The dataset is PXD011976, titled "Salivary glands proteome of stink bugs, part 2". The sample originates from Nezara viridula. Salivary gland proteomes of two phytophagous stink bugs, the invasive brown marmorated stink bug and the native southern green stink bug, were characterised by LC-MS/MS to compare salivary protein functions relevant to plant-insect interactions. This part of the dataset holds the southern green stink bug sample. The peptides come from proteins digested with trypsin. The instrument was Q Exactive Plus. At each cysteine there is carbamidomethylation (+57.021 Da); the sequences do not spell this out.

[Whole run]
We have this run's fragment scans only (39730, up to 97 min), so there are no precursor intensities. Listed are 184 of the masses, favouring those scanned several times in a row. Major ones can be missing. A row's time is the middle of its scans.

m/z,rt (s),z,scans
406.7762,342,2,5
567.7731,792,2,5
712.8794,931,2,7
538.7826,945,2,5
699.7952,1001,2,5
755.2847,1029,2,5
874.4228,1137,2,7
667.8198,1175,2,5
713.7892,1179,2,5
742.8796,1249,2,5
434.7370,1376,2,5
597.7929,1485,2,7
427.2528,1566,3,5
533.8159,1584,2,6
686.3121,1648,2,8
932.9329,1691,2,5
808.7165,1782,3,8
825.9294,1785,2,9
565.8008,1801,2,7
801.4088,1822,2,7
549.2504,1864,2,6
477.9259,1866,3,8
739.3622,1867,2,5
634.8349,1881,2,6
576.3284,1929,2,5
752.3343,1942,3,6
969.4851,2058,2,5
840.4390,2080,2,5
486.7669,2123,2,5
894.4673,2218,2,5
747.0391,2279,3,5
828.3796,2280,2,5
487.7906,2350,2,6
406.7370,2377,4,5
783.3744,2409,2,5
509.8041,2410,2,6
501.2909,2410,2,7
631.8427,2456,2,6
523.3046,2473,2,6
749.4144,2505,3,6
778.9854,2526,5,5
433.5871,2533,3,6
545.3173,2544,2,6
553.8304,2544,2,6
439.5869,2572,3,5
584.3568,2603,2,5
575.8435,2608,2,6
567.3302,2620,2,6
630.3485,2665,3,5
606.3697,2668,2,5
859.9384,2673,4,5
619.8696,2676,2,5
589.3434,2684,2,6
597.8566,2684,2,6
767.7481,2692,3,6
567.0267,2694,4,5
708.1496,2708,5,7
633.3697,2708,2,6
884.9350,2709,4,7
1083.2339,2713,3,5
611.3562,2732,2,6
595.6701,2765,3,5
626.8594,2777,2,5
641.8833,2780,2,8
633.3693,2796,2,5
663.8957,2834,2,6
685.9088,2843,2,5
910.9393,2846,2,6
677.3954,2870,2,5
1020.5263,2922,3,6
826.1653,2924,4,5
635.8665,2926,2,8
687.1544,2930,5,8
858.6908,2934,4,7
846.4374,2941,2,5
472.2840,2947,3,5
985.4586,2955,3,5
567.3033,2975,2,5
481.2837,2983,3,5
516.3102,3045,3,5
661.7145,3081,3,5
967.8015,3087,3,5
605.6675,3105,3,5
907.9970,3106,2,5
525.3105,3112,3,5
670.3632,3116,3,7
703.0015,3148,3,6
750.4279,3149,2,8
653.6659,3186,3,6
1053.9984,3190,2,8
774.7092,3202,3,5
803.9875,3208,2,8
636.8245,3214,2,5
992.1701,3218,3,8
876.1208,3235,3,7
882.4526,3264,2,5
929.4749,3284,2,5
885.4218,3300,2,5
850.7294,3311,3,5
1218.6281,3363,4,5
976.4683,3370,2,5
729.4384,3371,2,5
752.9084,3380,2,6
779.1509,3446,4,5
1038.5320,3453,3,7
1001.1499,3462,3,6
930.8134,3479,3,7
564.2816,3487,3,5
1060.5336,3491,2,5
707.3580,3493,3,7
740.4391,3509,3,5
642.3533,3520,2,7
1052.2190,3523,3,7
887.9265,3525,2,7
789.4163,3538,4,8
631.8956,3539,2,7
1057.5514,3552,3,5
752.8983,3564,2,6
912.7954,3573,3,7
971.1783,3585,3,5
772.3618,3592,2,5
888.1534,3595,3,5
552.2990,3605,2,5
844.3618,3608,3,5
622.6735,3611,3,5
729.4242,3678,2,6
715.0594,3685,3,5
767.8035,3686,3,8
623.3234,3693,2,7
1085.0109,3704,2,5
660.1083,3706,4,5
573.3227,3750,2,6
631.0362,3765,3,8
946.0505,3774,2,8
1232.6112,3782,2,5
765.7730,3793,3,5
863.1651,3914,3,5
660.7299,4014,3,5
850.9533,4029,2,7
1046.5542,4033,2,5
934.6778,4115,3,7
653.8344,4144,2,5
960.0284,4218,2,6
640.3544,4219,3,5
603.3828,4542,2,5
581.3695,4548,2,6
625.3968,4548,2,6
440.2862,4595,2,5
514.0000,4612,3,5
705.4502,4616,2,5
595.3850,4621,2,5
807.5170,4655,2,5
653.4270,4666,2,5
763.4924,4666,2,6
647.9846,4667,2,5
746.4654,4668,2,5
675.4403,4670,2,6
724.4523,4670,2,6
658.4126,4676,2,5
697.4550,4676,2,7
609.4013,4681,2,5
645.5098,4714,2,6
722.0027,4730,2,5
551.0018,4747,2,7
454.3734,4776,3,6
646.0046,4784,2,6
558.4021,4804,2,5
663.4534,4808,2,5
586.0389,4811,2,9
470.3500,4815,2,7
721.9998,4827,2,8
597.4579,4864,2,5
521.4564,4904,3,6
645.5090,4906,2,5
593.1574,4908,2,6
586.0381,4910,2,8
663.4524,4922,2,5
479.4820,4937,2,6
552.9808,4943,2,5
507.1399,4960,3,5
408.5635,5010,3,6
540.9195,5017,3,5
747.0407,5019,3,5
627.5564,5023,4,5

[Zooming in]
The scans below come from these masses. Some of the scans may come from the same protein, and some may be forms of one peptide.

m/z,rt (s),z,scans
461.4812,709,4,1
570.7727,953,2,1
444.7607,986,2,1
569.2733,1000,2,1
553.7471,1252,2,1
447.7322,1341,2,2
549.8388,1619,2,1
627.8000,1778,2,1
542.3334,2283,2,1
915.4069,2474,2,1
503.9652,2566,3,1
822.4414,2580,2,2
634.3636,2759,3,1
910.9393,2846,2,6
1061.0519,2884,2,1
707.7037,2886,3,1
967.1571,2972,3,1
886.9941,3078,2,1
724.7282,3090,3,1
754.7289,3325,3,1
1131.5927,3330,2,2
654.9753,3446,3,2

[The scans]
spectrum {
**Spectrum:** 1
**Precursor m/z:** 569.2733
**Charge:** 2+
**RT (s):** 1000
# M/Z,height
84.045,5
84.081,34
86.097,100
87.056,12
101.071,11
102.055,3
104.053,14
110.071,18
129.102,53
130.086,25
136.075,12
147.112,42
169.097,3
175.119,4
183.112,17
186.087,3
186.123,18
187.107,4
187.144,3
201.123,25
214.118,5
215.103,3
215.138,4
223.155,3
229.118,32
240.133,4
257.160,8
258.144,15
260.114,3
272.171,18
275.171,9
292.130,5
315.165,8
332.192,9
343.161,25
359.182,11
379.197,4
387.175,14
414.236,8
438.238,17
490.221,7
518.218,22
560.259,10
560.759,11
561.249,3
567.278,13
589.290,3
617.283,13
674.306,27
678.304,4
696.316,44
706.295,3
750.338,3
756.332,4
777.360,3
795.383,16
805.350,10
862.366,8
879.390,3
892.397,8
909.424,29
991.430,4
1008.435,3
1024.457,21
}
Hits:
1. LDNVEEYQK	very strong, 99%
From: T-complex protein 1 subunit eta (NEZAVI_LOCUS1167, A0A9P0DZX5)
Annotation: 147.112 (y1 +K), 275.171 (y2 +Q), 438.238 (y3 +Y), 567.278 (y4 +E), 696.316 (y5 +E), 795.383 (y6 +V), 909.424 (y7 +N), 1024.457 (y8 +D), 229.118 (b2 +LD), 343.161 (b3 +N), 991.430 (b8), 129.102 (y1-H2O), 130.086 (y1-NH3), 257.160 (y2-H2O), 258.144 (y2-NH3), 678.304 (y5-H2O), 892.397 (y7-NH3), 201.123 (a2), 315.165 (a3), 560.259 (prec-H2O 2+), 560.759 (prec-NH3 2+), 186.123 (internal NV-CO), 214.118 (internal NV), 292.130 (internal YQ), 84.045 (imm E-H2O), 84.081 (imm K-NH3), 86.097 (imm L/I), 87.056 (imm N), 101.071 (imm Q), 102.055 (imm E), 136.075 (imm Y)

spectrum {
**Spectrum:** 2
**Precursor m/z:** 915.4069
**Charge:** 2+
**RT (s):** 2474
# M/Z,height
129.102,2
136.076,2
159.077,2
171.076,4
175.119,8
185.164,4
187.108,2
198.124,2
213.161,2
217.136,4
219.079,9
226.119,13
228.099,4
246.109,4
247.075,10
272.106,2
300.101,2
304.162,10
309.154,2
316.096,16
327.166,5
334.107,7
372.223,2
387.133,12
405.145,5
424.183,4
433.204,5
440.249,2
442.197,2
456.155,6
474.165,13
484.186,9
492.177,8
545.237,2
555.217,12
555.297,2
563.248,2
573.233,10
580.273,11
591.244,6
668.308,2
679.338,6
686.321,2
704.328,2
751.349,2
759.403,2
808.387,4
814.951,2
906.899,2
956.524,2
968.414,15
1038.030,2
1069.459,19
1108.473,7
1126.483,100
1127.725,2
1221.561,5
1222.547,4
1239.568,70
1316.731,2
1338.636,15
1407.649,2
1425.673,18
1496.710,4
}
Hits:
1. DMSASVLGTCEVFEER	very strong, 99%
From: T-complex protein 1 subunit eta (NEZAVI_LOCUS1167, A0A9P0DZX5)
Annotation: 175.119 (y1 +R), 304.162 (y2 +E), 433.204 (y3 +E), 580.273 (y4 +F), 679.338 (y5 +V), 808.387 (y6 +E), 968.414 (y7 +C), 1069.459 (y8 +T), 1126.483 (y9 +G), 1239.568 (y10 +L), 1338.636 (y11 +V), 1425.673 (y12 +S), 1496.710 (y13 +A), 247.075 (b2 +DM), 334.107 (b3 +S), 405.145 (b4 +A), 492.177 (b5 +S), 591.244 (b6 +V), 704.328 (b7 +L), 563.248 (y4-NH3), 1108.473 (y9-H2O), 1221.561 (y10-H2O), 1222.547 (y10-NH3), 1407.649 (y12-H2O), 316.096 (b3-H2O), 387.133 (b4-H2O), 474.165 (b5-H2O), 573.233 (b6-H2O), 686.321 (b7-H2O), 219.079 (a2), 906.899 (prec-NH3 2+), 159.077 (internal SA), 185.164 (internal VL-CO), 187.108 (internal SV), 213.161 (internal VL), 228.099 (internal SAS-H2O), 246.109 (internal SAS)

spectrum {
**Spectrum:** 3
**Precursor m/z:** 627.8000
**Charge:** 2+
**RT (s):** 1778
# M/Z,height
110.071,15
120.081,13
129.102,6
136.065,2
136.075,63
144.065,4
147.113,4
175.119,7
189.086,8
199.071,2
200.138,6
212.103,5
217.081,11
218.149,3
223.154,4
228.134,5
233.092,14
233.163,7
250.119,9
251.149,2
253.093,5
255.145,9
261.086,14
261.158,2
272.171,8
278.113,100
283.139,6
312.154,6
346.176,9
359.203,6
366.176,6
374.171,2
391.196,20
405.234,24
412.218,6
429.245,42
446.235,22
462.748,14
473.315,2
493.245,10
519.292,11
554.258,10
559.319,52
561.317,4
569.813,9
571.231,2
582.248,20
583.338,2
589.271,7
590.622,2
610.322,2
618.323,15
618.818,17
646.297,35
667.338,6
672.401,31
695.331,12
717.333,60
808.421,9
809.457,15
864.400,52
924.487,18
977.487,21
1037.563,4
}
Hits:
1. YNLFAGCPNAK	very strong, 99%
From: T-complex protein 1 subunit eta (NEZAVI_LOCUS1167, A0A9P0DZX5)
Annotation: 147.113 (y1 +K), 218.149 (y2 +A), 429.245 (y4 +PN), 589.271 (y5 +C), 646.297 (y6 +G), 717.333 (y7 +A), 864.400 (y8 +F), 977.487 (y9 +L), 278.113 (b2 +YN), 391.196 (b3 +L), 129.102 (y1-H2O), 200.138 (y2-H2O), 412.218 (y4-NH3), 261.086 (b2-NH3), 374.171 (b3-NH3), 250.119 (a2), 212.103 (internal PN), 228.134 (internal NL), 233.163 (internal LF-CO), 261.158 (internal LF), 283.139 (internal PNA), 120.081 (imm F), 136.075 (imm Y)

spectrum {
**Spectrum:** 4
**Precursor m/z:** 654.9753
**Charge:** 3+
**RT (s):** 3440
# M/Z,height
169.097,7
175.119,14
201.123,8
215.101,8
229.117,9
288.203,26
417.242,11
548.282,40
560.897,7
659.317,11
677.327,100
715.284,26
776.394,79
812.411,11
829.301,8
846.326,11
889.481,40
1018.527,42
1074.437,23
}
Hits:
1. VDAADNEMVELVEMEIR	very strong, 99%
From: Elongation factor Tu (NEZAVI_LOCUS9284, A0A9P0HDG0)
Annotation: 175.119 (y1 +R), 288.203 (y2 +I), 417.242 (y3 +E), 548.282 (y4 +M), 677.327 (y5 +E), 776.394 (y6 +V), 889.481 (y7 +L), 1018.527 (y8 +E), 215.101 (b2 +VD), 715.284 (b7), 846.326 (b8 +M), 1074.437 (b10 +VE), 659.317 (y5-H2O), 829.301 (b8-NH3), 201.123 (internal VE-CO), 229.117 (internal VE)

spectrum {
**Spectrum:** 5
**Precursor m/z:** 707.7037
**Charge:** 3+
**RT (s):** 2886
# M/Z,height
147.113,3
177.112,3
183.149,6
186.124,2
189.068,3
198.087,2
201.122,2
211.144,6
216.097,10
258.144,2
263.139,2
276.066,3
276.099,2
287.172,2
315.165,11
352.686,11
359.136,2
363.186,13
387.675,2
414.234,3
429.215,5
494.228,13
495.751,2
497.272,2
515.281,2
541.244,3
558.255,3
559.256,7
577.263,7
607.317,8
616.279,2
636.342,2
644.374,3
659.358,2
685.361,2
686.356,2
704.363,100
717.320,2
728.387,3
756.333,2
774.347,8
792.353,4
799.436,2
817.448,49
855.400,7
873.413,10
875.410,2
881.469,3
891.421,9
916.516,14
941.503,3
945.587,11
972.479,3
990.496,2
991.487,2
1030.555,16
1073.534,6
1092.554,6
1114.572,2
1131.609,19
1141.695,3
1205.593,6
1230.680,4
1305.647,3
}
Hits:
1. MGSTTVGTGVVTNVLPLMSEK	very strong, 99%
From: Elongation factor Tu (NEZAVI_LOCUS9284, A0A9P0HDG0)
Annotation: 147.113 (y1 +K), 363.186 (y3 +SE), 494.228 (y4 +M), 607.317 (y5 +L), 704.363 (y6 +P), 352.686 (y6 2+), 817.448 (y7 +L), 916.516 (y8 +V), 1030.555 (y9 +N), 1131.609 (y10 +T), 1230.680 (y11 +V), 189.068 (b2 +MG), 276.099 (b3 +S), 577.263 (b6 +TTV), 792.353 (b9 +GTG), 891.421 (b10 +V), 990.496 (b11 +V), 1205.593 (b13 +TN), 258.144 (y2-H2O), 686.356 (y6-H2O), 799.436 (y7-H2O), 1114.572 (y10-NH3), 359.136 (b4-H2O), 559.256 (b6-H2O), 616.279 (b7-H2O), 717.320 (b8-H2O), 774.347 (b9-H2O), 873.413 (b10-H2O), 972.479 (b11-H2O), 1073.534 (b12-H2O), 183.149 (internal LP-CO), 198.087 (internal TN-H2O), 201.122 (internal TV), 211.144 (internal LP), 216.097 (internal TN), 315.165 (internal VTN), 414.234 (internal VVTN), 429.215 (internal PLMS), 558.255 (internal PLMSE)

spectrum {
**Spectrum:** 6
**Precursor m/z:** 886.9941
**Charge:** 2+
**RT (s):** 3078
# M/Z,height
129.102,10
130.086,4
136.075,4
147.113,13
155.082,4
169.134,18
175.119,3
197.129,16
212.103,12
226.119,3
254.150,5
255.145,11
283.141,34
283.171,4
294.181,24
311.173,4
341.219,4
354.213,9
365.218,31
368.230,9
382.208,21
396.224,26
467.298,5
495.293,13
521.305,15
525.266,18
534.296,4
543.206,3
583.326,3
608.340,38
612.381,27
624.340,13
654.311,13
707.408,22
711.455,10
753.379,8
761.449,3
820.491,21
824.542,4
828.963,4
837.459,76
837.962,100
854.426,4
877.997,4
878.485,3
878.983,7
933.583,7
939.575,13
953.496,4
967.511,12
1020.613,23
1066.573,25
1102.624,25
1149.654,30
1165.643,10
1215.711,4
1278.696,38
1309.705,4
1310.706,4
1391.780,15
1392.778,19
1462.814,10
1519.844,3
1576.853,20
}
Hits:
1. VPGGALEESLLVSGVAFK	very strong, 99%
From: T-complex protein 1 subunit eta (NEZAVI_LOCUS1167, A0A9P0DZX5)
Annotation: 147.113 (y1 +K), 294.181 (y2 +F), 365.218 (y3 +A), 521.305 (y5 +GV), 608.340 (y6 +S), 707.408 (y7 +V), 820.491 (y8 +L), 933.583 (y9 +L), 467.298 (y9 2+), 1020.613 (y10 +S), 1149.654 (y11 +E), 1278.696 (y12 +E), 1391.780 (y13 +L), 1462.814 (y14 +A), 1519.844 (y15 +G), 1576.853 (y16 +G), 837.459 (y17 2+ +P), 197.129 (b2 +VP), 254.150 (b3 +G), 311.173 (b4 +G), 382.208 (b5 +A), 495.293 (b6 +L), 624.340 (b7 +E), 753.379 (b8 +E), 953.496 (b10 +SL), 1066.573 (b11 +L), 1165.643 (b12 +V), 1309.705 (b14 +SG), 129.102 (y1-H2O), 130.086 (y1-NH3), 169.134 (a2), 354.213 (a5), 877.997 (prec-H2O 2+), 878.485 (prec-NH3 2+), 155.082 (internal PG), 212.103 (internal PGG), 283.141 (internal PGGA), 396.224 (internal PGGAL), 525.266 (internal PGGALE), 837.962 (y17 2+ M+1), 1310.706 (b14 M+1), 1392.778 (y13 M+1)

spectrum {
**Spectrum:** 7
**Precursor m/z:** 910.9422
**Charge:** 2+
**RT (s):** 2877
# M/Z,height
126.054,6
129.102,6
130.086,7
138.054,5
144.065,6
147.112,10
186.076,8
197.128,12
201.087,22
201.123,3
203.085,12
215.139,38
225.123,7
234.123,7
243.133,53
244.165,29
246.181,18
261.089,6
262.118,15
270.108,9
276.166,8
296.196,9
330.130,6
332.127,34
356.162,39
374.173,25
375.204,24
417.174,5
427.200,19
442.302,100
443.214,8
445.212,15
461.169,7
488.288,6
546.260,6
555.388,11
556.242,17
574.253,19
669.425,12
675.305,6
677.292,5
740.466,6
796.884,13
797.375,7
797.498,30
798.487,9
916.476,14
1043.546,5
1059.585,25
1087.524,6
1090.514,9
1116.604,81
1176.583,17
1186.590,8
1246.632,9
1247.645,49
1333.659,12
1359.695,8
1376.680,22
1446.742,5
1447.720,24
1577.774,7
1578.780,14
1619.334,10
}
Hits:
1. ELMAEMGFDGANLPVVK	strong, 90%
From: Elongation factor Tu (NEZAVI_LOCUS9284, A0A9P0HDG0)
Annotation: 147.112 (y1 +K), 246.181 (y2 +V), 442.302 (y4 +PV), 555.388 (y5 +L), 669.425 (y6 +N), 740.466 (y7 +A), 1059.585 (y10 +FDG), 1116.604 (y11 +G), 1247.645 (y12 +M), 1376.680 (y13 +E), 1447.720 (y14 +A), 243.133 (b2 +EL), 374.173 (b3 +M), 445.212 (b4 +A), 574.253 (b5 +E), 129.102 (y1-H2O), 130.086 (y1-NH3), 225.123 (b2-H2O), 356.162 (b3-H2O), 427.200 (b4-H2O), 556.242 (b5-H2O), 215.139 (a2), 546.260 (a5), 197.128 (internal PV), 201.087 (internal AE), 203.085 (internal MA), 261.089 (internal EM), 296.196 (internal PVV), 332.127 (internal MAE)

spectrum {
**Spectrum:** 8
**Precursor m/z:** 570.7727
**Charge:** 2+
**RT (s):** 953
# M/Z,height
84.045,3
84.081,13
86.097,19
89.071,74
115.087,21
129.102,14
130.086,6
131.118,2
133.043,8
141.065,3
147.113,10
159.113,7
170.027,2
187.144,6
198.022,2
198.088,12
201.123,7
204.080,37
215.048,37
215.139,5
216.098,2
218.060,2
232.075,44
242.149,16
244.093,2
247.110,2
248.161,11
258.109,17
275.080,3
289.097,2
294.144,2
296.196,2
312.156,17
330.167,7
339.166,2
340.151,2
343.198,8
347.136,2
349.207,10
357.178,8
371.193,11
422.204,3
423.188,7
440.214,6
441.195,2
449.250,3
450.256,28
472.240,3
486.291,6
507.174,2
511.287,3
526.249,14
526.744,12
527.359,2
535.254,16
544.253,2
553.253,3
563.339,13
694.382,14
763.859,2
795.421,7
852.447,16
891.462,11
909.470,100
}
Hits:
1. ACGGTMITTTK	very strong, 99%
From: T-complex protein 1 subunit eta (NEZAVI_LOCUS1167, A0A9P0DZX5)
Annotation: 147.113 (y1 +K), 248.161 (y2 +T), 349.207 (y3 +T), 450.256 (y4 +T), 563.339 (y5 +I), 694.382 (y6 +M), 795.421 (y7 +T), 852.447 (y8 +G), 909.470 (y9 +G), 535.254 (y10 2+ +C), 232.075 (b2 +AC), 289.097 (b3 +G), 129.102 (y1-H2O), 130.086 (y1-NH3), 891.462 (y9-H2O), 526.249 (y10-H2O 2+), 526.744 (y10-NH3 2+), 204.080 (a2), 187.144 (internal IT-CO), 198.088 (internal GGT-H2O), 215.139 (internal IT), 216.098 (internal GGT), 218.060 (internal CG), 275.080 (internal CGG), 347.136 (internal GGTM), 84.081 (imm K-NH3), 86.097 (imm L/I), 133.043 (imm C(cam))

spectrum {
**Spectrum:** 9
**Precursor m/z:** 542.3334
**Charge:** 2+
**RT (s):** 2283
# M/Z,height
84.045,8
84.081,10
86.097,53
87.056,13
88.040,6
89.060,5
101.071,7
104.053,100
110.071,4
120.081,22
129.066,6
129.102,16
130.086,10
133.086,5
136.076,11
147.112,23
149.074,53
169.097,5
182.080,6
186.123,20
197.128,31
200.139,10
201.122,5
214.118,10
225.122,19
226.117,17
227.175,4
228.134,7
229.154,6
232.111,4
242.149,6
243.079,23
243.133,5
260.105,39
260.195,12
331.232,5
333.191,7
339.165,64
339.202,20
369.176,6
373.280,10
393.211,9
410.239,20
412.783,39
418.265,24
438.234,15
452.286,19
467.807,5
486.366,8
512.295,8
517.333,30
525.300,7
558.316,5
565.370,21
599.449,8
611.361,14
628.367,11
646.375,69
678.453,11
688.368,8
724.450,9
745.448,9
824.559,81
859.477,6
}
Hits:
1. MQPQIILLK	very strong, 99%
From: T-complex protein 1 subunit eta (NEZAVI_LOCUS1167, A0A9P0DZX5)
Annotation: 147.112 (y1 +K), 260.195 (y2 +L), 373.280 (y3 +L), 486.366 (y4 +I), 599.449 (y5 +I), 824.559 (y7 +PQ), 412.783 (y7 2+), 260.105 (b2 +MQ), 129.102 (y1-H2O), 130.086 (y1-NH3), 243.079 (b2-NH3), 232.111 (a2), 339.202 (internal PQI), 452.286 (internal PQII), 565.370 (internal PQIIL), 678.453 (internal PQIILL), 84.045 (imm Q-NH3), 84.081 (imm K-NH3), 86.097 (imm L/I), 101.071 (imm Q), 104.053 (imm M)

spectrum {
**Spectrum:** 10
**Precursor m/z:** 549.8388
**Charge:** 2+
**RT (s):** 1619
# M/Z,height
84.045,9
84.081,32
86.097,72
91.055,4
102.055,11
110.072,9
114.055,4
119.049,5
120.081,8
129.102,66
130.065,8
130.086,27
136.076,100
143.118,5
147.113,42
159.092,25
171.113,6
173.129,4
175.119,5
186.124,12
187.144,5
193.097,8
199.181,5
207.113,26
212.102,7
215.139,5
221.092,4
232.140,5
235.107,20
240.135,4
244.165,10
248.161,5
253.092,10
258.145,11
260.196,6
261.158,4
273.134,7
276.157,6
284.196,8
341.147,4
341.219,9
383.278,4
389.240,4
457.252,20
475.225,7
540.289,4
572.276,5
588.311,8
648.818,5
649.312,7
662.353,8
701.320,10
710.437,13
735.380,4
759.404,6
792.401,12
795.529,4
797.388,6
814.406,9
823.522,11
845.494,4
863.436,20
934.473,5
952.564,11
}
Hits:
1. LLRPMVLEK	moderate, 65%
2. other	very weak, 35%
From: Elongation factor Tu (NEZAVI_LOCUS9284, A0A9P0HDG0), if the peptide is right
Annotation: 147.113 (y1 +K), 276.157 (y2 +E), 389.240 (y3 +L), 383.278 (b3 +LLR), 710.437 (b6 +PMV), 823.522 (b7 +L), 952.564 (b8 +E), 129.102 (y1-H2O), 130.086 (y1-NH3), 258.145 (y2-H2O), 199.181 (a2), 795.529 (a7), 84.045 (imm E-H2O), 84.081 (imm K-NH3), 86.097 (imm L/I), 102.055 (imm E)
Probable co-eluting peptide: YAAGFLNEGR/2 at m/z 549.27, with 175.119 (y1), 232.140 (y2), 235.107 (b2), 475.225 (y4), 588.311 (y5), 735.380 (y6), 792.401 (y7), 863.436 (y8), 934.473 (y9)

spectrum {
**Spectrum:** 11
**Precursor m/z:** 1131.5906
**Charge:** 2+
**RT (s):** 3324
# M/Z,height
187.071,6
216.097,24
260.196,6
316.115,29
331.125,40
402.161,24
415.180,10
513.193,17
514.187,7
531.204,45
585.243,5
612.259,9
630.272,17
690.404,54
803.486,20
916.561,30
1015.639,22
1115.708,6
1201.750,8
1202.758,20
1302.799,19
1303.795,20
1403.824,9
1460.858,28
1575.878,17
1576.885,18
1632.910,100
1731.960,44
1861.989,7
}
Hits:
1. SQDAEVGDGTTSVVLITSEILK	very strong, 99%
From: T-complex protein 1 subunit eta (NEZAVI_LOCUS1167, A0A9P0DZX5)
Annotation: 260.196 (y2 +LK), 690.404 (y6), 803.486 (y7 +I), 916.561 (y8 +L), 1015.639 (y9 +V), 1201.750 (y11 +SV), 1302.799 (y12 +T), 1403.824 (y13 +T), 1460.858 (y14 +G), 1575.878 (y15 +D), 1632.910 (y16 +G), 1731.960 (y17 +V), 216.097 (b2 +SQ), 331.125 (b3 +D), 402.161 (b4 +A), 531.204 (b5 +E), 630.272 (b6 +V), 513.193 (b5-H2O), 612.259 (b6-H2O), 187.071 (internal DA), 316.115 (internal DAE), 415.180 (internal DAEV), 1303.795 (y12 M+1), 1576.885 (y15 M+1)

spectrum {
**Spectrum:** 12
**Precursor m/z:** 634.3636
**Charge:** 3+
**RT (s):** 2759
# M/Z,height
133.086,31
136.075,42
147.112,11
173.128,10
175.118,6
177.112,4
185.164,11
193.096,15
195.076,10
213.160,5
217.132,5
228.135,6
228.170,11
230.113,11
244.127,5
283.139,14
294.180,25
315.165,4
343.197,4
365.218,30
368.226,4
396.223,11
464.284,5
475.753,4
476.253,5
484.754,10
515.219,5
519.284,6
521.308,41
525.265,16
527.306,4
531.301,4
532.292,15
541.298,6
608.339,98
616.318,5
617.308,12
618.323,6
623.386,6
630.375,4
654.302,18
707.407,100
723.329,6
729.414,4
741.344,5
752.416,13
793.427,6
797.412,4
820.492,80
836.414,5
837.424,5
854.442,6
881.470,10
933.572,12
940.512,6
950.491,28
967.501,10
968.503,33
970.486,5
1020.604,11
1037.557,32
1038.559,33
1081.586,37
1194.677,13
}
Relative to scan 6, this peptide measures about 128.10 Da heavier. Recurring here: that scan's y2, y3, y5, y6, y7, y8, y9 and y10. Moved by the same mass: that scan's b6 to 623.386 (b7 here), b8 to 881.470 (b9 here), b10 to 1081.586 (b11 here), b11 to 1194.677 (b12 here).
Hits:
1. KVPGGALEESLLVSGVAFK	very strong, 99%
From: T-complex protein 1 subunit eta (NEZAVI_LOCUS1167, A0A9P0DZX5)
Annotation: 147.112 (y1 +K), 294.180 (y2 +F), 365.218 (y3 +A), 464.284 (y4 +V), 521.308 (y5 +G), 608.339 (y6 +S), 707.407 (y7 +V), 820.492 (y8 +L), 933.572 (y9 +L), 1020.604 (y10 +S), 228.170 (b2 +KV), 623.386 (b7), 881.470 (b9 +EE), 968.503 (b10 +S), 484.754 (b10 2+), 1081.586 (b11 +L), 541.298 (b11 2+), 1194.677 (b12 +L), 950.491 (b10-H2O), 475.753 (b10-H2O 2+), 532.292 (b11-H2O 2+), 940.512 (a10), 185.164 (internal LV-CO), 213.160 (internal LV), 228.135 (internal GVA), 244.127 (internal VSG), 283.139 (internal PGGA), 315.165 (internal SGVA), 343.197 (internal VSGV), 396.223 (internal PGGAL), 525.265 (internal PGGALE), 476.253 (b10-H2O 2+ M+1)

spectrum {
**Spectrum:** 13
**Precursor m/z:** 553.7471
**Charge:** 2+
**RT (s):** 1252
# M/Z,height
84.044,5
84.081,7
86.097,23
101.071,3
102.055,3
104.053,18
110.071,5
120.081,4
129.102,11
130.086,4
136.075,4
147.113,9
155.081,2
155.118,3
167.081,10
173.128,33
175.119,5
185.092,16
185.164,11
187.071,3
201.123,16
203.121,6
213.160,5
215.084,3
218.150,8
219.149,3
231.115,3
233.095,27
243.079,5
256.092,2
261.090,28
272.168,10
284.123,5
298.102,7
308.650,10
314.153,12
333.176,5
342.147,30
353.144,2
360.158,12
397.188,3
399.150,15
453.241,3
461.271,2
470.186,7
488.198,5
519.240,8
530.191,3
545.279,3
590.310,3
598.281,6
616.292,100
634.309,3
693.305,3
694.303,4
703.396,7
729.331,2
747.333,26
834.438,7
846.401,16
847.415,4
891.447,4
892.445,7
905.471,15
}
Hits:
1. EMVMPGEDAK	very strong, 99%
From: Elongation factor Tu (NEZAVI_LOCUS9284, A0A9P0HDG0)
Annotation: 147.113 (y1 +K), 218.150 (y2 +A), 333.176 (y3 +D), 519.240 (y5 +GE), 616.292 (y6 +P), 308.650 (y6 2+), 747.333 (y7 +M), 846.401 (y8 +V), 261.090 (b2 +EM), 360.158 (b3 +V), 129.102 (y1-H2O), 130.086 (y1-NH3), 201.123 (y2-NH3), 598.281 (y6-H2O), 243.079 (b2-H2O), 342.147 (b3-H2O), 102.055 (a1), 233.095 (a2), 155.081 (internal PG), 187.071 (internal GE), 203.121 (internal MV-CO), 231.115 (internal MV), 284.123 (internal PGE), 399.150 (internal PGED), 470.186 (internal PGEDA), 84.044 (imm E-H2O), 84.081 (imm K-NH3), 104.053 (imm M)

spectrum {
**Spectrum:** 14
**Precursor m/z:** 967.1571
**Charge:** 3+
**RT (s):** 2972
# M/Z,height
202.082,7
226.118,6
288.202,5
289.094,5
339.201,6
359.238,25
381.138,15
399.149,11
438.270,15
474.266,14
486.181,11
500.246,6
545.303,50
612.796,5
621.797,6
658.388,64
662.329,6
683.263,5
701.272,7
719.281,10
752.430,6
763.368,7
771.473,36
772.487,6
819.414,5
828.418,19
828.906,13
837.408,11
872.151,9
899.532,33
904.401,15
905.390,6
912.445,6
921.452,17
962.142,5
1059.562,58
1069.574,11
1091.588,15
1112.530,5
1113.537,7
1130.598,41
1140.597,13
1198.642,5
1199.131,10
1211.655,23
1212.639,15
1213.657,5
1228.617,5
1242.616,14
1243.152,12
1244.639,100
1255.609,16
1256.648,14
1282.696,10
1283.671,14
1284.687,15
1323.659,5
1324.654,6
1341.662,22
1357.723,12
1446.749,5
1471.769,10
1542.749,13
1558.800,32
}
Hits:
1. EGTESSQGKPQLVSNINACQIIADAIR	very strong, 99%
From: T-complex protein 1 subunit eta (NEZAVI_LOCUS1167, A0A9P0DZX5)
Annotation: 288.202 (y2 +IR), 359.238 (y3 +A), 474.266 (y4 +D), 545.303 (y5 +A), 658.388 (y6 +I), 771.473 (y7 +I), 899.532 (y8 +Q), 1059.562 (y9 +C), 1130.598 (y10 +A), 1244.639 (y11 +N), 1357.723 (y12 +I), 1471.769 (y13 +N), 1558.800 (y14 +S), 1198.642 (y22 2+), 719.281 (b7), 904.401 (b9 +GK), 621.797 (b12 2+ +PQL), 1341.662 (b13 +V), 1542.749 (b15 +SN), 828.418 (b16 2+ +I), 399.149 (b4-H2O), 486.181 (b5-H2O), 701.272 (b7-H2O), 612.796 (b12-H2O 2+), 1323.659 (b13-H2O), 662.329 (b13-H2O 2+), 763.368 (b15-NH3 2+), 819.414 (b16-H2O 2+), 912.445 (b18-NH3 2+), 1112.530 (b21-H2O 2+), 202.082 (internal SN), 226.118 (internal PQ), 289.094 (internal CQ), 339.201 (internal PQL), 438.270 (internal PQLV), 1324.654 (b13-H2O M+1)

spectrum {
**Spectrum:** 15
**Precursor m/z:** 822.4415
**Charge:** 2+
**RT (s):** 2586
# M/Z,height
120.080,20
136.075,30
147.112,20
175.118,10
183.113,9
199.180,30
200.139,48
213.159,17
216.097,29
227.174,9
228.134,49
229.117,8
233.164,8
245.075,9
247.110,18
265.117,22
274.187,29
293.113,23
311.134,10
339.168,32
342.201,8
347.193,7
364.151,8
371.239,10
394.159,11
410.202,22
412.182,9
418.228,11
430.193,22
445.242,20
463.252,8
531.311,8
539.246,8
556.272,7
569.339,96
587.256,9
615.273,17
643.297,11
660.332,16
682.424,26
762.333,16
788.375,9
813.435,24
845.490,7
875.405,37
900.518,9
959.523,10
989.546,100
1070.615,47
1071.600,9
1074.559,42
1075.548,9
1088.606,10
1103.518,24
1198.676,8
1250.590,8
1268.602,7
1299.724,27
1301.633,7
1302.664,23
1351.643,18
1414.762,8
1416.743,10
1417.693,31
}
Hits:
1. LLDEVDNYIPTPVR	strong, 90%
From: Elongation factor Tu (NEZAVI_LOCUS9284, A0A9P0HDG0)
Annotation: 175.118 (y1 +R), 274.187 (y2 +V), 371.239 (y3 +P), 569.339 (y5 +PT), 682.424 (y6 +I), 845.490 (y7 +Y), 959.523 (y8 +N), 1074.559 (y9 +D), 1302.664 (y11 +EV), 1417.693 (y12 +D), 227.174 (b2 +LL), 342.201 (b3 +D), 199.180 (a2), 813.435 (prec-H2O 2+), 136.075 (imm Y)

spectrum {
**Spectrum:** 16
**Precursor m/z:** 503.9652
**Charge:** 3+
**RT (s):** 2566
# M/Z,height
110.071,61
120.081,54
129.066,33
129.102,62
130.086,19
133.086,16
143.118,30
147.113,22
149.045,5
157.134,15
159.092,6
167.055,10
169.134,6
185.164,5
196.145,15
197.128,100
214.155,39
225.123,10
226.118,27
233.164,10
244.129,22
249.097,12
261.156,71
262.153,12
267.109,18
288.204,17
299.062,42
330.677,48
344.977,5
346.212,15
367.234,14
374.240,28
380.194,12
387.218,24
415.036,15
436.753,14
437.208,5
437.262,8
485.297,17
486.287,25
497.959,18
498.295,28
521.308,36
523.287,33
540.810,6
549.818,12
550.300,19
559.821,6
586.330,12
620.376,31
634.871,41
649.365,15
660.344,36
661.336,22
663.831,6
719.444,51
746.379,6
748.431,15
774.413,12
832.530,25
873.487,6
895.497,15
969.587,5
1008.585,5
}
Hits:
1. QIGIEHIVVFINK	very strong, 99%
From: Elongation factor Tu (NEZAVI_LOCUS9284, A0A9P0HDG0)
Annotation: 147.113 (y1 +K), 261.156 (y2 +N), 374.240 (y3 +I), 521.308 (y4 +F), 620.376 (y5 +V), 719.444 (y6 +V), 832.530 (y7 +I), 969.587 (y8 +H), 485.297 (y8 2+), 549.818 (y9 2+ +E), 634.871 (y11 2+ +GI), 129.102 (y1-H2O), 130.086 (y1-NH3), 244.129 (y2-NH3), 540.810 (y9-H2O 2+), 225.123 (b2-NH3), 523.287 (b5-H2O), 660.344 (b6-H2O), 661.336 (b6-NH3), 330.677 (b6-H2O 2+), 774.413 (b7-NH3), 387.218 (b7-H2O 2+), 873.487 (b8-NH3), 436.753 (b8-H2O 2+), 486.287 (b9-H2O 2+), 559.821 (b10-H2O 2+), 214.155 (a2), 497.959 (prec-H2O 3+), 249.097 (internal EH-H2O), 267.109 (internal EH), 346.212 (internal VVF), 380.194 (internal IEH), 110.071 (imm H), 120.081 (imm F), 498.295 (prec-H2O 3+ M+1)

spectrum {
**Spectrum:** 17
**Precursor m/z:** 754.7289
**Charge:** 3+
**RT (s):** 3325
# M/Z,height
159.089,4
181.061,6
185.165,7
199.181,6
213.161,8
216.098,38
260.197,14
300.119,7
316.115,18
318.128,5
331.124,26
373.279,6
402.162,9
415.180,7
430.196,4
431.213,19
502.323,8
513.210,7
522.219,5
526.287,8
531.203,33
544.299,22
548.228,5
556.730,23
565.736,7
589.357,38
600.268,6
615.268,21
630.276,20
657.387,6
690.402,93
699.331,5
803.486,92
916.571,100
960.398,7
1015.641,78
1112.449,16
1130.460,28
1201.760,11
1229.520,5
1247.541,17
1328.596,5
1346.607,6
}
The same neutral mass as scan 11, in a different charge state and at about the same time. Shared peaks include that scan's b4, b5, b6, y2, y6, y7, y8 and y9.
Hits:
1. SQDAEVGDGTTSVVLITSEILK	very strong, 99%
From: T-complex protein 1 subunit eta (NEZAVI_LOCUS1167, A0A9P0DZX5)
Annotation: 260.197 (y2 +LK), 373.279 (y3 +I), 502.323 (y4 +E), 589.357 (y5 +S), 690.402 (y6 +T), 803.486 (y7 +I), 916.571 (y8 +L), 1015.641 (y9 +V), 216.098 (b2 +SQ), 331.124 (b3 +D), 402.162 (b4 +A), 531.203 (b5 +E), 630.276 (b6 +V), 960.398 (b10), 1247.541 (b13 +TSV), 1346.607 (b14 +V), 1130.460 (b12-H2O), 1229.520 (b13-H2O), 1328.596 (b14-H2O), 185.165 (internal VL-CO), 213.161 (internal VL), 300.119 (internal TSE-H2O), 316.115 (internal DAE), 318.128 (internal TSE), 415.180 (internal DAEV), 431.213 (internal ITSE)

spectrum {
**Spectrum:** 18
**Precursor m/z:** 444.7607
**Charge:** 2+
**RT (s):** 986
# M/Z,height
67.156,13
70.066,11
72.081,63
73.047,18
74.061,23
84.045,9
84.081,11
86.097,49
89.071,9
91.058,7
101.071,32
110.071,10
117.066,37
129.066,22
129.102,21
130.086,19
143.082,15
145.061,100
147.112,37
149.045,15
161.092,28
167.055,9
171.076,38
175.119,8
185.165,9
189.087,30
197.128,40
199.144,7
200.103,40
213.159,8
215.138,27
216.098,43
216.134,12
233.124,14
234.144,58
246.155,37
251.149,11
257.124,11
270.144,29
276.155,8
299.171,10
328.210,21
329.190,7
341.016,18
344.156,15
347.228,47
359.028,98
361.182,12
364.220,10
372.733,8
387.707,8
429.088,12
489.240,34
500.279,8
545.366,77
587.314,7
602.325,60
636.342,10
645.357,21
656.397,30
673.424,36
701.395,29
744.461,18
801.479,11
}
Hits:
1. SGAQVVLSK	very strong, 99%
From: T-complex protein 1 subunit eta (NEZAVI_LOCUS1167, A0A9P0DZX5)
Annotation: 147.112 (y1 +K), 234.144 (y2 +S), 347.228 (y3 +L), 545.366 (y5 +VV), 673.424 (y6 +Q), 744.461 (y7 +A), 372.733 (y7 2+), 801.479 (y8 +G), 145.061 (b2 +SG), 216.098 (b3 +A), 344.156 (b4 +Q), 129.102 (y1-H2O), 130.086 (y1-NH3), 216.134 (y2-H2O), 215.138 (y4-NH3 2+), 656.397 (y6-NH3), 328.210 (y6-H2O 2+), 364.220 (y7-NH3 2+), 117.066 (a2), 129.066 (internal GA), 185.165 (internal VL-CO), 199.144 (internal VV), 200.103 (internal AQ), 213.159 (internal VL), 257.124 (internal GAQ), 299.171 (internal AQV), 72.081 (imm V), 84.045 (imm Q-NH3), 84.081 (imm K-NH3), 86.097 (imm L/I), 101.071 (imm Q)
Probable co-eluting peptide: TSVLQDAR/2 at m/z 445.24, with 175.119 (y1), 189.087 (b2), 246.155 (y2), 361.182 (y3), 489.240 (y4), 602.325 (y5), 701.395 (y6)

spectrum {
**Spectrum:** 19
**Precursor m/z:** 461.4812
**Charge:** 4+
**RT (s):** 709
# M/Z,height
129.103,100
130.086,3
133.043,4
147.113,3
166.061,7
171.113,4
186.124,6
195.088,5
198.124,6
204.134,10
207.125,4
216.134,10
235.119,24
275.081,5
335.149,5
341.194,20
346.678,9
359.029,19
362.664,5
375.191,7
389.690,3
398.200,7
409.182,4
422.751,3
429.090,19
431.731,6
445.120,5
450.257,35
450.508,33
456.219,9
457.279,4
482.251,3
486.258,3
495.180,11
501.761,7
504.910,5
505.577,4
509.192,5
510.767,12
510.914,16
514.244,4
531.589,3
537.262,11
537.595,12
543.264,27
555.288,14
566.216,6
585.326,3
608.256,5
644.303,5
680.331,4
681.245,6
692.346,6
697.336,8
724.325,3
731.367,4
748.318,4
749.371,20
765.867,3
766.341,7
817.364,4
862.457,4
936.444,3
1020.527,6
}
Hits:
1. SKPHCNVGTIGHVDHGK	very strong, 99%
From: Elongation factor Tu (NEZAVI_LOCUS9284, A0A9P0HDG0)
Annotation: 147.113 (y1 +K), 204.134 (y2 +G), 341.194 (y3 +H), 456.219 (y4 +D), 555.288 (y5 +V), 692.346 (y6 +H), 346.678 (y6 2+), 749.371 (y7 +G), 375.191 (y7 2+), 862.457 (y8 +I), 431.731 (y8 2+), 482.251 (y9 2+ +T), 1020.527 (y10 +G), 510.767 (y10 2+), 697.336 (y13 2+ +CNV), 765.867 (y14 2+ +H), 510.914 (y14 3+), 543.264 (y15 3+ +P), 216.134 (b2 +SK), 724.325 (b6), 362.664 (b6 2+), 129.103 (y1-H2O), 130.086 (y1-NH3), 186.124 (y2-H2O), 501.761 (y10-H2O 2+), 198.124 (b2-H2O), 409.182 (internal GHVD), 509.192 (internal PHCN), 133.043 (imm C(cam))

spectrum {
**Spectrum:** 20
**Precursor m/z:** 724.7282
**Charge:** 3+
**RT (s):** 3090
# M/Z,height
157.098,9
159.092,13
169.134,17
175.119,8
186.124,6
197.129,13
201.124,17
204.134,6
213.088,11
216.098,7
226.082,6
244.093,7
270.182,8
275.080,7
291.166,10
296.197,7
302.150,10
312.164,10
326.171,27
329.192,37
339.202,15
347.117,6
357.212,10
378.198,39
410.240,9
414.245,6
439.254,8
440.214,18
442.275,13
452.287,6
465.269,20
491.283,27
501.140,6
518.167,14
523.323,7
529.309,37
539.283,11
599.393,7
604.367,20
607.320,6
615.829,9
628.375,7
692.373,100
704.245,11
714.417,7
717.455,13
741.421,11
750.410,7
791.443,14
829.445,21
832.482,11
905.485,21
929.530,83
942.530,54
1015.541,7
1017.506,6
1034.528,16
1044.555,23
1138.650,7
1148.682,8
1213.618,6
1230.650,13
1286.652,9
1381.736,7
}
Hits:
1. DLDKPFLLPVENVYSIPGR	very strong, 99%
From: Elongation factor Tu (NEZAVI_LOCUS9284, A0A9P0HDG0)
Annotation: 175.119 (y1 +R), 329.192 (y3 +PG), 442.275 (y4 +I), 529.309 (y5 +S), 692.373 (y6 +Y), 791.443 (y7 +V), 905.485 (y8 +N), 1034.528 (y9 +E), 1230.650 (y11 +PV), 615.829 (y11 2+), 829.445 (b7), 942.530 (b8 +L), 1138.650 (b10 +PV), 1381.736 (b12 +EN), 312.164 (y3-NH3), 1017.506 (y9-NH3), 1213.618 (y11-NH3), 607.320 (y11-NH3 2+), 201.124 (a2), 169.134 (internal PV-CO), 197.129 (internal PV), 216.098 (internal EN-CO), 226.082 (internal EN-H2O), 244.093 (internal EN), 326.171 (internal PVE), 439.254 (internal LPVE), 440.214 (internal PVEN), 539.283 (internal PVENV)
Probable co-eluting peptide: GVLSLAWCNQDPDLLISSGK/3 at m/z 725.04, with 157.098 (b2), 204.134 (y2), 270.182 (b3), 291.166 (y3), 357.212 (b4), 378.198 (y4), 491.283 (y5), 604.367 (y6), 717.455 (y7), 832.482 (y8), 929.530 (y9), 1044.555 (y10), 1286.652 (y12)

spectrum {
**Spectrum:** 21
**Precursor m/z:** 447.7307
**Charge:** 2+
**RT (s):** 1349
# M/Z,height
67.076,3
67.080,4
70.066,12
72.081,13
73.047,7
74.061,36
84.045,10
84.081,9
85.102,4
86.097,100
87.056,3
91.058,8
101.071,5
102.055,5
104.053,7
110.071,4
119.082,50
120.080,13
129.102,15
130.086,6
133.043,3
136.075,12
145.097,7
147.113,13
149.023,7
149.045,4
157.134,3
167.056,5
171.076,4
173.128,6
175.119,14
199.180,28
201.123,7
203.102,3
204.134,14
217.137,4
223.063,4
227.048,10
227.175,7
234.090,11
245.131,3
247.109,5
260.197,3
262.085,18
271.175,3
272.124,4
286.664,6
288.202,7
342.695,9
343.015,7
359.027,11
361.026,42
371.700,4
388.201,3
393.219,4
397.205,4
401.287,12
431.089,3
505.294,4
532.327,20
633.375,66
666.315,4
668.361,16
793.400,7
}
Hits:
1. TCTMILR	very strong, 99%
From: T-complex protein 1 subunit eta (NEZAVI_LOCUS1167, A0A9P0DZX5)
Annotation: 175.119 (y1 +R), 288.202 (y2 +L), 401.287 (y3 +I), 532.327 (y4 +M), 633.375 (y5 +T), 793.400 (y6 +C), 397.205 (y6 2+), 262.085 (b2 +TC), 271.175 (y2-NH3), 388.201 (y6-H2O 2+), 74.061 (a1), 234.090 (a2), 199.180 (internal IL-CO), 217.137 (internal MI-CO), 227.175 (internal IL), 245.131 (internal MI), 86.097 (imm L/I), 104.053 (imm M), 133.043 (imm C(cam))

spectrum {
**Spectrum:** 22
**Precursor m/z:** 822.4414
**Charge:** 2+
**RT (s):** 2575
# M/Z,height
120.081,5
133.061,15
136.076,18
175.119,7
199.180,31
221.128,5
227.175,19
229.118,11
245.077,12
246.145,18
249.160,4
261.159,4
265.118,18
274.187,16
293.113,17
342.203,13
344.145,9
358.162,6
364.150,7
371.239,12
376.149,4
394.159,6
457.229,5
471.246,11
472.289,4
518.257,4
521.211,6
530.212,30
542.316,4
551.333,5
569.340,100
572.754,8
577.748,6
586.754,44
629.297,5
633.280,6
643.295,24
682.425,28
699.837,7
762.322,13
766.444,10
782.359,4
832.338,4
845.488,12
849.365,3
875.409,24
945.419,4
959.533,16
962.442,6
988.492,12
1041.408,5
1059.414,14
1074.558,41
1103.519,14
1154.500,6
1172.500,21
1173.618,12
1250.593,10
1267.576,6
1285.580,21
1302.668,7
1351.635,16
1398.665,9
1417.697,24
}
The same precursor as scan 15 and at about the same time. Recurring here: scan 15's y3, y5, y6, y7, y8, y9, y11 and y12.
Hits:
1. LLDEVDNYIPTPVR	strong, 90%
From: Elongation factor Tu (NEZAVI_LOCUS9284, A0A9P0HDG0)
Annotation: 175.119 (y1 +R), 274.187 (y2 +V), 371.239 (y3 +P), 472.289 (y4 +T), 569.340 (y5 +P), 682.425 (y6 +I), 845.488 (y7 +Y), 959.533 (y8 +N), 1074.558 (y9 +D), 1173.618 (y10 +V), 1302.668 (y11 +E), 1417.697 (y12 +D), 227.175 (b2 +LL), 342.203 (b3 +D), 471.246 (b4 +E), 962.442 (b8), 551.333 (y5-H2O), 782.359 (b7-NH3), 945.419 (b8-NH3), 199.180 (a2), 229.118 (internal LD), 245.077 (internal DE), 344.145 (internal DEV), 358.162 (internal LDE), 457.229 (internal LDEV), 136.076 (imm Y)
Probable co-eluting peptide: EHSFHEYEILILN/2 at m/z 822.41, with 133.061 (y1), 246.145 (y2), 1059.414 (b8), 1172.500 (b9), 1285.580 (b10), 1398.665 (b11)

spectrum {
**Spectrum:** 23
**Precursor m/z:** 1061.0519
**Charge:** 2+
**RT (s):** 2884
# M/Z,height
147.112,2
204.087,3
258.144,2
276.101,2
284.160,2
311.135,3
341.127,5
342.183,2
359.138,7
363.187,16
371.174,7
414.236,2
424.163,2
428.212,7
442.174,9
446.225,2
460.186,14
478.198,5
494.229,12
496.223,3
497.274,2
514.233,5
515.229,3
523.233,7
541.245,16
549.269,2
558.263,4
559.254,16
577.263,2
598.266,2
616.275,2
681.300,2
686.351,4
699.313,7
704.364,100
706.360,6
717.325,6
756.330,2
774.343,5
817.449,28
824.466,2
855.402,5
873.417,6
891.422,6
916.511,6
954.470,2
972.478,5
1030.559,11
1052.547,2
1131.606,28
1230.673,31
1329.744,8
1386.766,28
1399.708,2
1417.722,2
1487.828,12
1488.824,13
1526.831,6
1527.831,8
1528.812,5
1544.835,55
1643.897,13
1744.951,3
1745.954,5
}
The same neutral mass as scan 5, at another charge and at about the same time. Shared peaks include that scan's y3, y4, y6, y7, y8, y9, y10 and y11.
Hits:
1. MGSTTVGTGVVTNVLPLMSEK	very strong, 99%
From: Elongation factor Tu (NEZAVI_LOCUS9284, A0A9P0HDG0)
Annotation: 147.112 (y1 +K), 363.187 (y3 +SE), 494.229 (y4 +M), 704.364 (y6 +PL), 817.449 (y7 +L), 916.511 (y8 +V), 1030.559 (y9 +N), 1131.606 (y10 +T), 1230.673 (y11 +V), 1329.744 (y12 +V), 1386.766 (y13 +G), 1544.835 (y15 +GT), 1643.897 (y16 +V), 1744.951 (y17 +T), 276.101 (b3 +MGS), 478.198 (b5 +TT), 577.263 (b6 +V), 891.422 (b10), 1417.722 (b15), 258.144 (y2-H2O), 686.351 (y6-H2O), 1526.831 (y15-H2O), 359.138 (b4-H2O), 460.186 (b5-H2O), 559.254 (b6-H2O), 616.275 (b7-H2O), 717.325 (b8-H2O), 774.343 (b9-H2O), 873.417 (b10-H2O), 972.478 (b11-H2O), 549.269 (a6), 342.183 (internal PLM), 414.236 (internal VVTN), 1527.831 (y15-H2O M+1), 1745.954 (y17 M+1)

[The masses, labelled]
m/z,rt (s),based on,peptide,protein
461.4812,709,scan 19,SKPHCNVGTIGHVDHGK,Elongation factor Tu (A0A9P0HDG0)
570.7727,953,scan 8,ACGGTMITTTK,T-complex protein 1 subunit eta (A0A9P0DZX5)
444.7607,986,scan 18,SGAQVVLSK,T-complex protein 1 subunit eta (A0A9P0DZX5)
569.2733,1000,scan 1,LDNVEEYQK,T-complex protein 1 subunit eta (A0A9P0DZX5)
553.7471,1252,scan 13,EMVMPGEDAK,Elongation factor Tu (A0A9P0HDG0)
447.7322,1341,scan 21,TCTMILR,T-complex protein 1 subunit eta (A0A9P0DZX5)
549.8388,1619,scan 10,LLRPMVLEK (uncertain),"Elongation factor Tu (A0A9P0HDG0), if the peptide is right"
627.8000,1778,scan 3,YNLFAGCPNAK,T-complex protein 1 subunit eta (A0A9P0DZX5)
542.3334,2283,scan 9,MQPQIILLK,T-complex protein 1 subunit eta (A0A9P0DZX5)
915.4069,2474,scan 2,DMSASVLGTCEVFEER,T-complex protein 1 subunit eta (A0A9P0DZX5)
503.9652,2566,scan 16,QIGIEHIVVFINK,Elongation factor Tu (A0A9P0HDG0)
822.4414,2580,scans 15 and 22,LLDEVDNYIPTPVR,Elongation factor Tu (A0A9P0HDG0)
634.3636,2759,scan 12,KVPGGALEESLLVSGVAFK,T-complex protein 1 subunit eta (A0A9P0DZX5)
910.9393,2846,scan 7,ELMAEMGFDGANLPVVK,Elongation factor Tu (A0A9P0HDG0)
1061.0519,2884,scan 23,MGSTTVGTGVVTNVLPLMSEK,Elongation factor Tu (A0A9P0HDG0)
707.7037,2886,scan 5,MGSTTVGTGVVTNVLPLMSEK,Elongation factor Tu (A0A9P0HDG0)
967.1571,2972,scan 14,EGTESSQGKPQLVSNINACQIIADAIR,T-complex protein 1 subunit eta (A0A9P0DZX5)
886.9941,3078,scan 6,VPGGALEESLLVSGVAFK,T-complex protein 1 subunit eta (A0A9P0DZX5)
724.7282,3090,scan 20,DLDKPFLLPVENVYSIPGR,Elongation factor Tu (A0A9P0HDG0)
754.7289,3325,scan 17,SQDAEVGDGTTSVVLITSEILK,T-complex protein 1 subunit eta (A0A9P0DZX5)
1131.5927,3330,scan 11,SQDAEVGDGTTSVVLITSEILK,T-complex protein 1 subunit eta (A0A9P0DZX5)
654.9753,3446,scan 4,VDAADNEMVELVEMEIR,Elongation factor Tu (A0A9P0HDG0)

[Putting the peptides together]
- Scans 1, 2, 3, 6, 8, 9, 11, 12, 14, 17, 18 and 21: 11 peptides of T-complex protein 1 subunit eta (NEZAVI_LOCUS1167, A0A9P0DZX5). These scans cover residues 1-36, 84-105, 198-216, 256-264, 283-291, 324-350 and 357-374 of its 542 residues.
- Scans 4, 5, 7, 13, 15, 16, 19, 20, 22 and 23: 8 peptides of Elongation factor Tu (NEZAVI_LOCUS9284, A0A9P0HDG0). These scans cover residues 62-78, 178-224, 246-278, 402-411 and 432-452 of its 475 residues. Scan 10 may belong here too.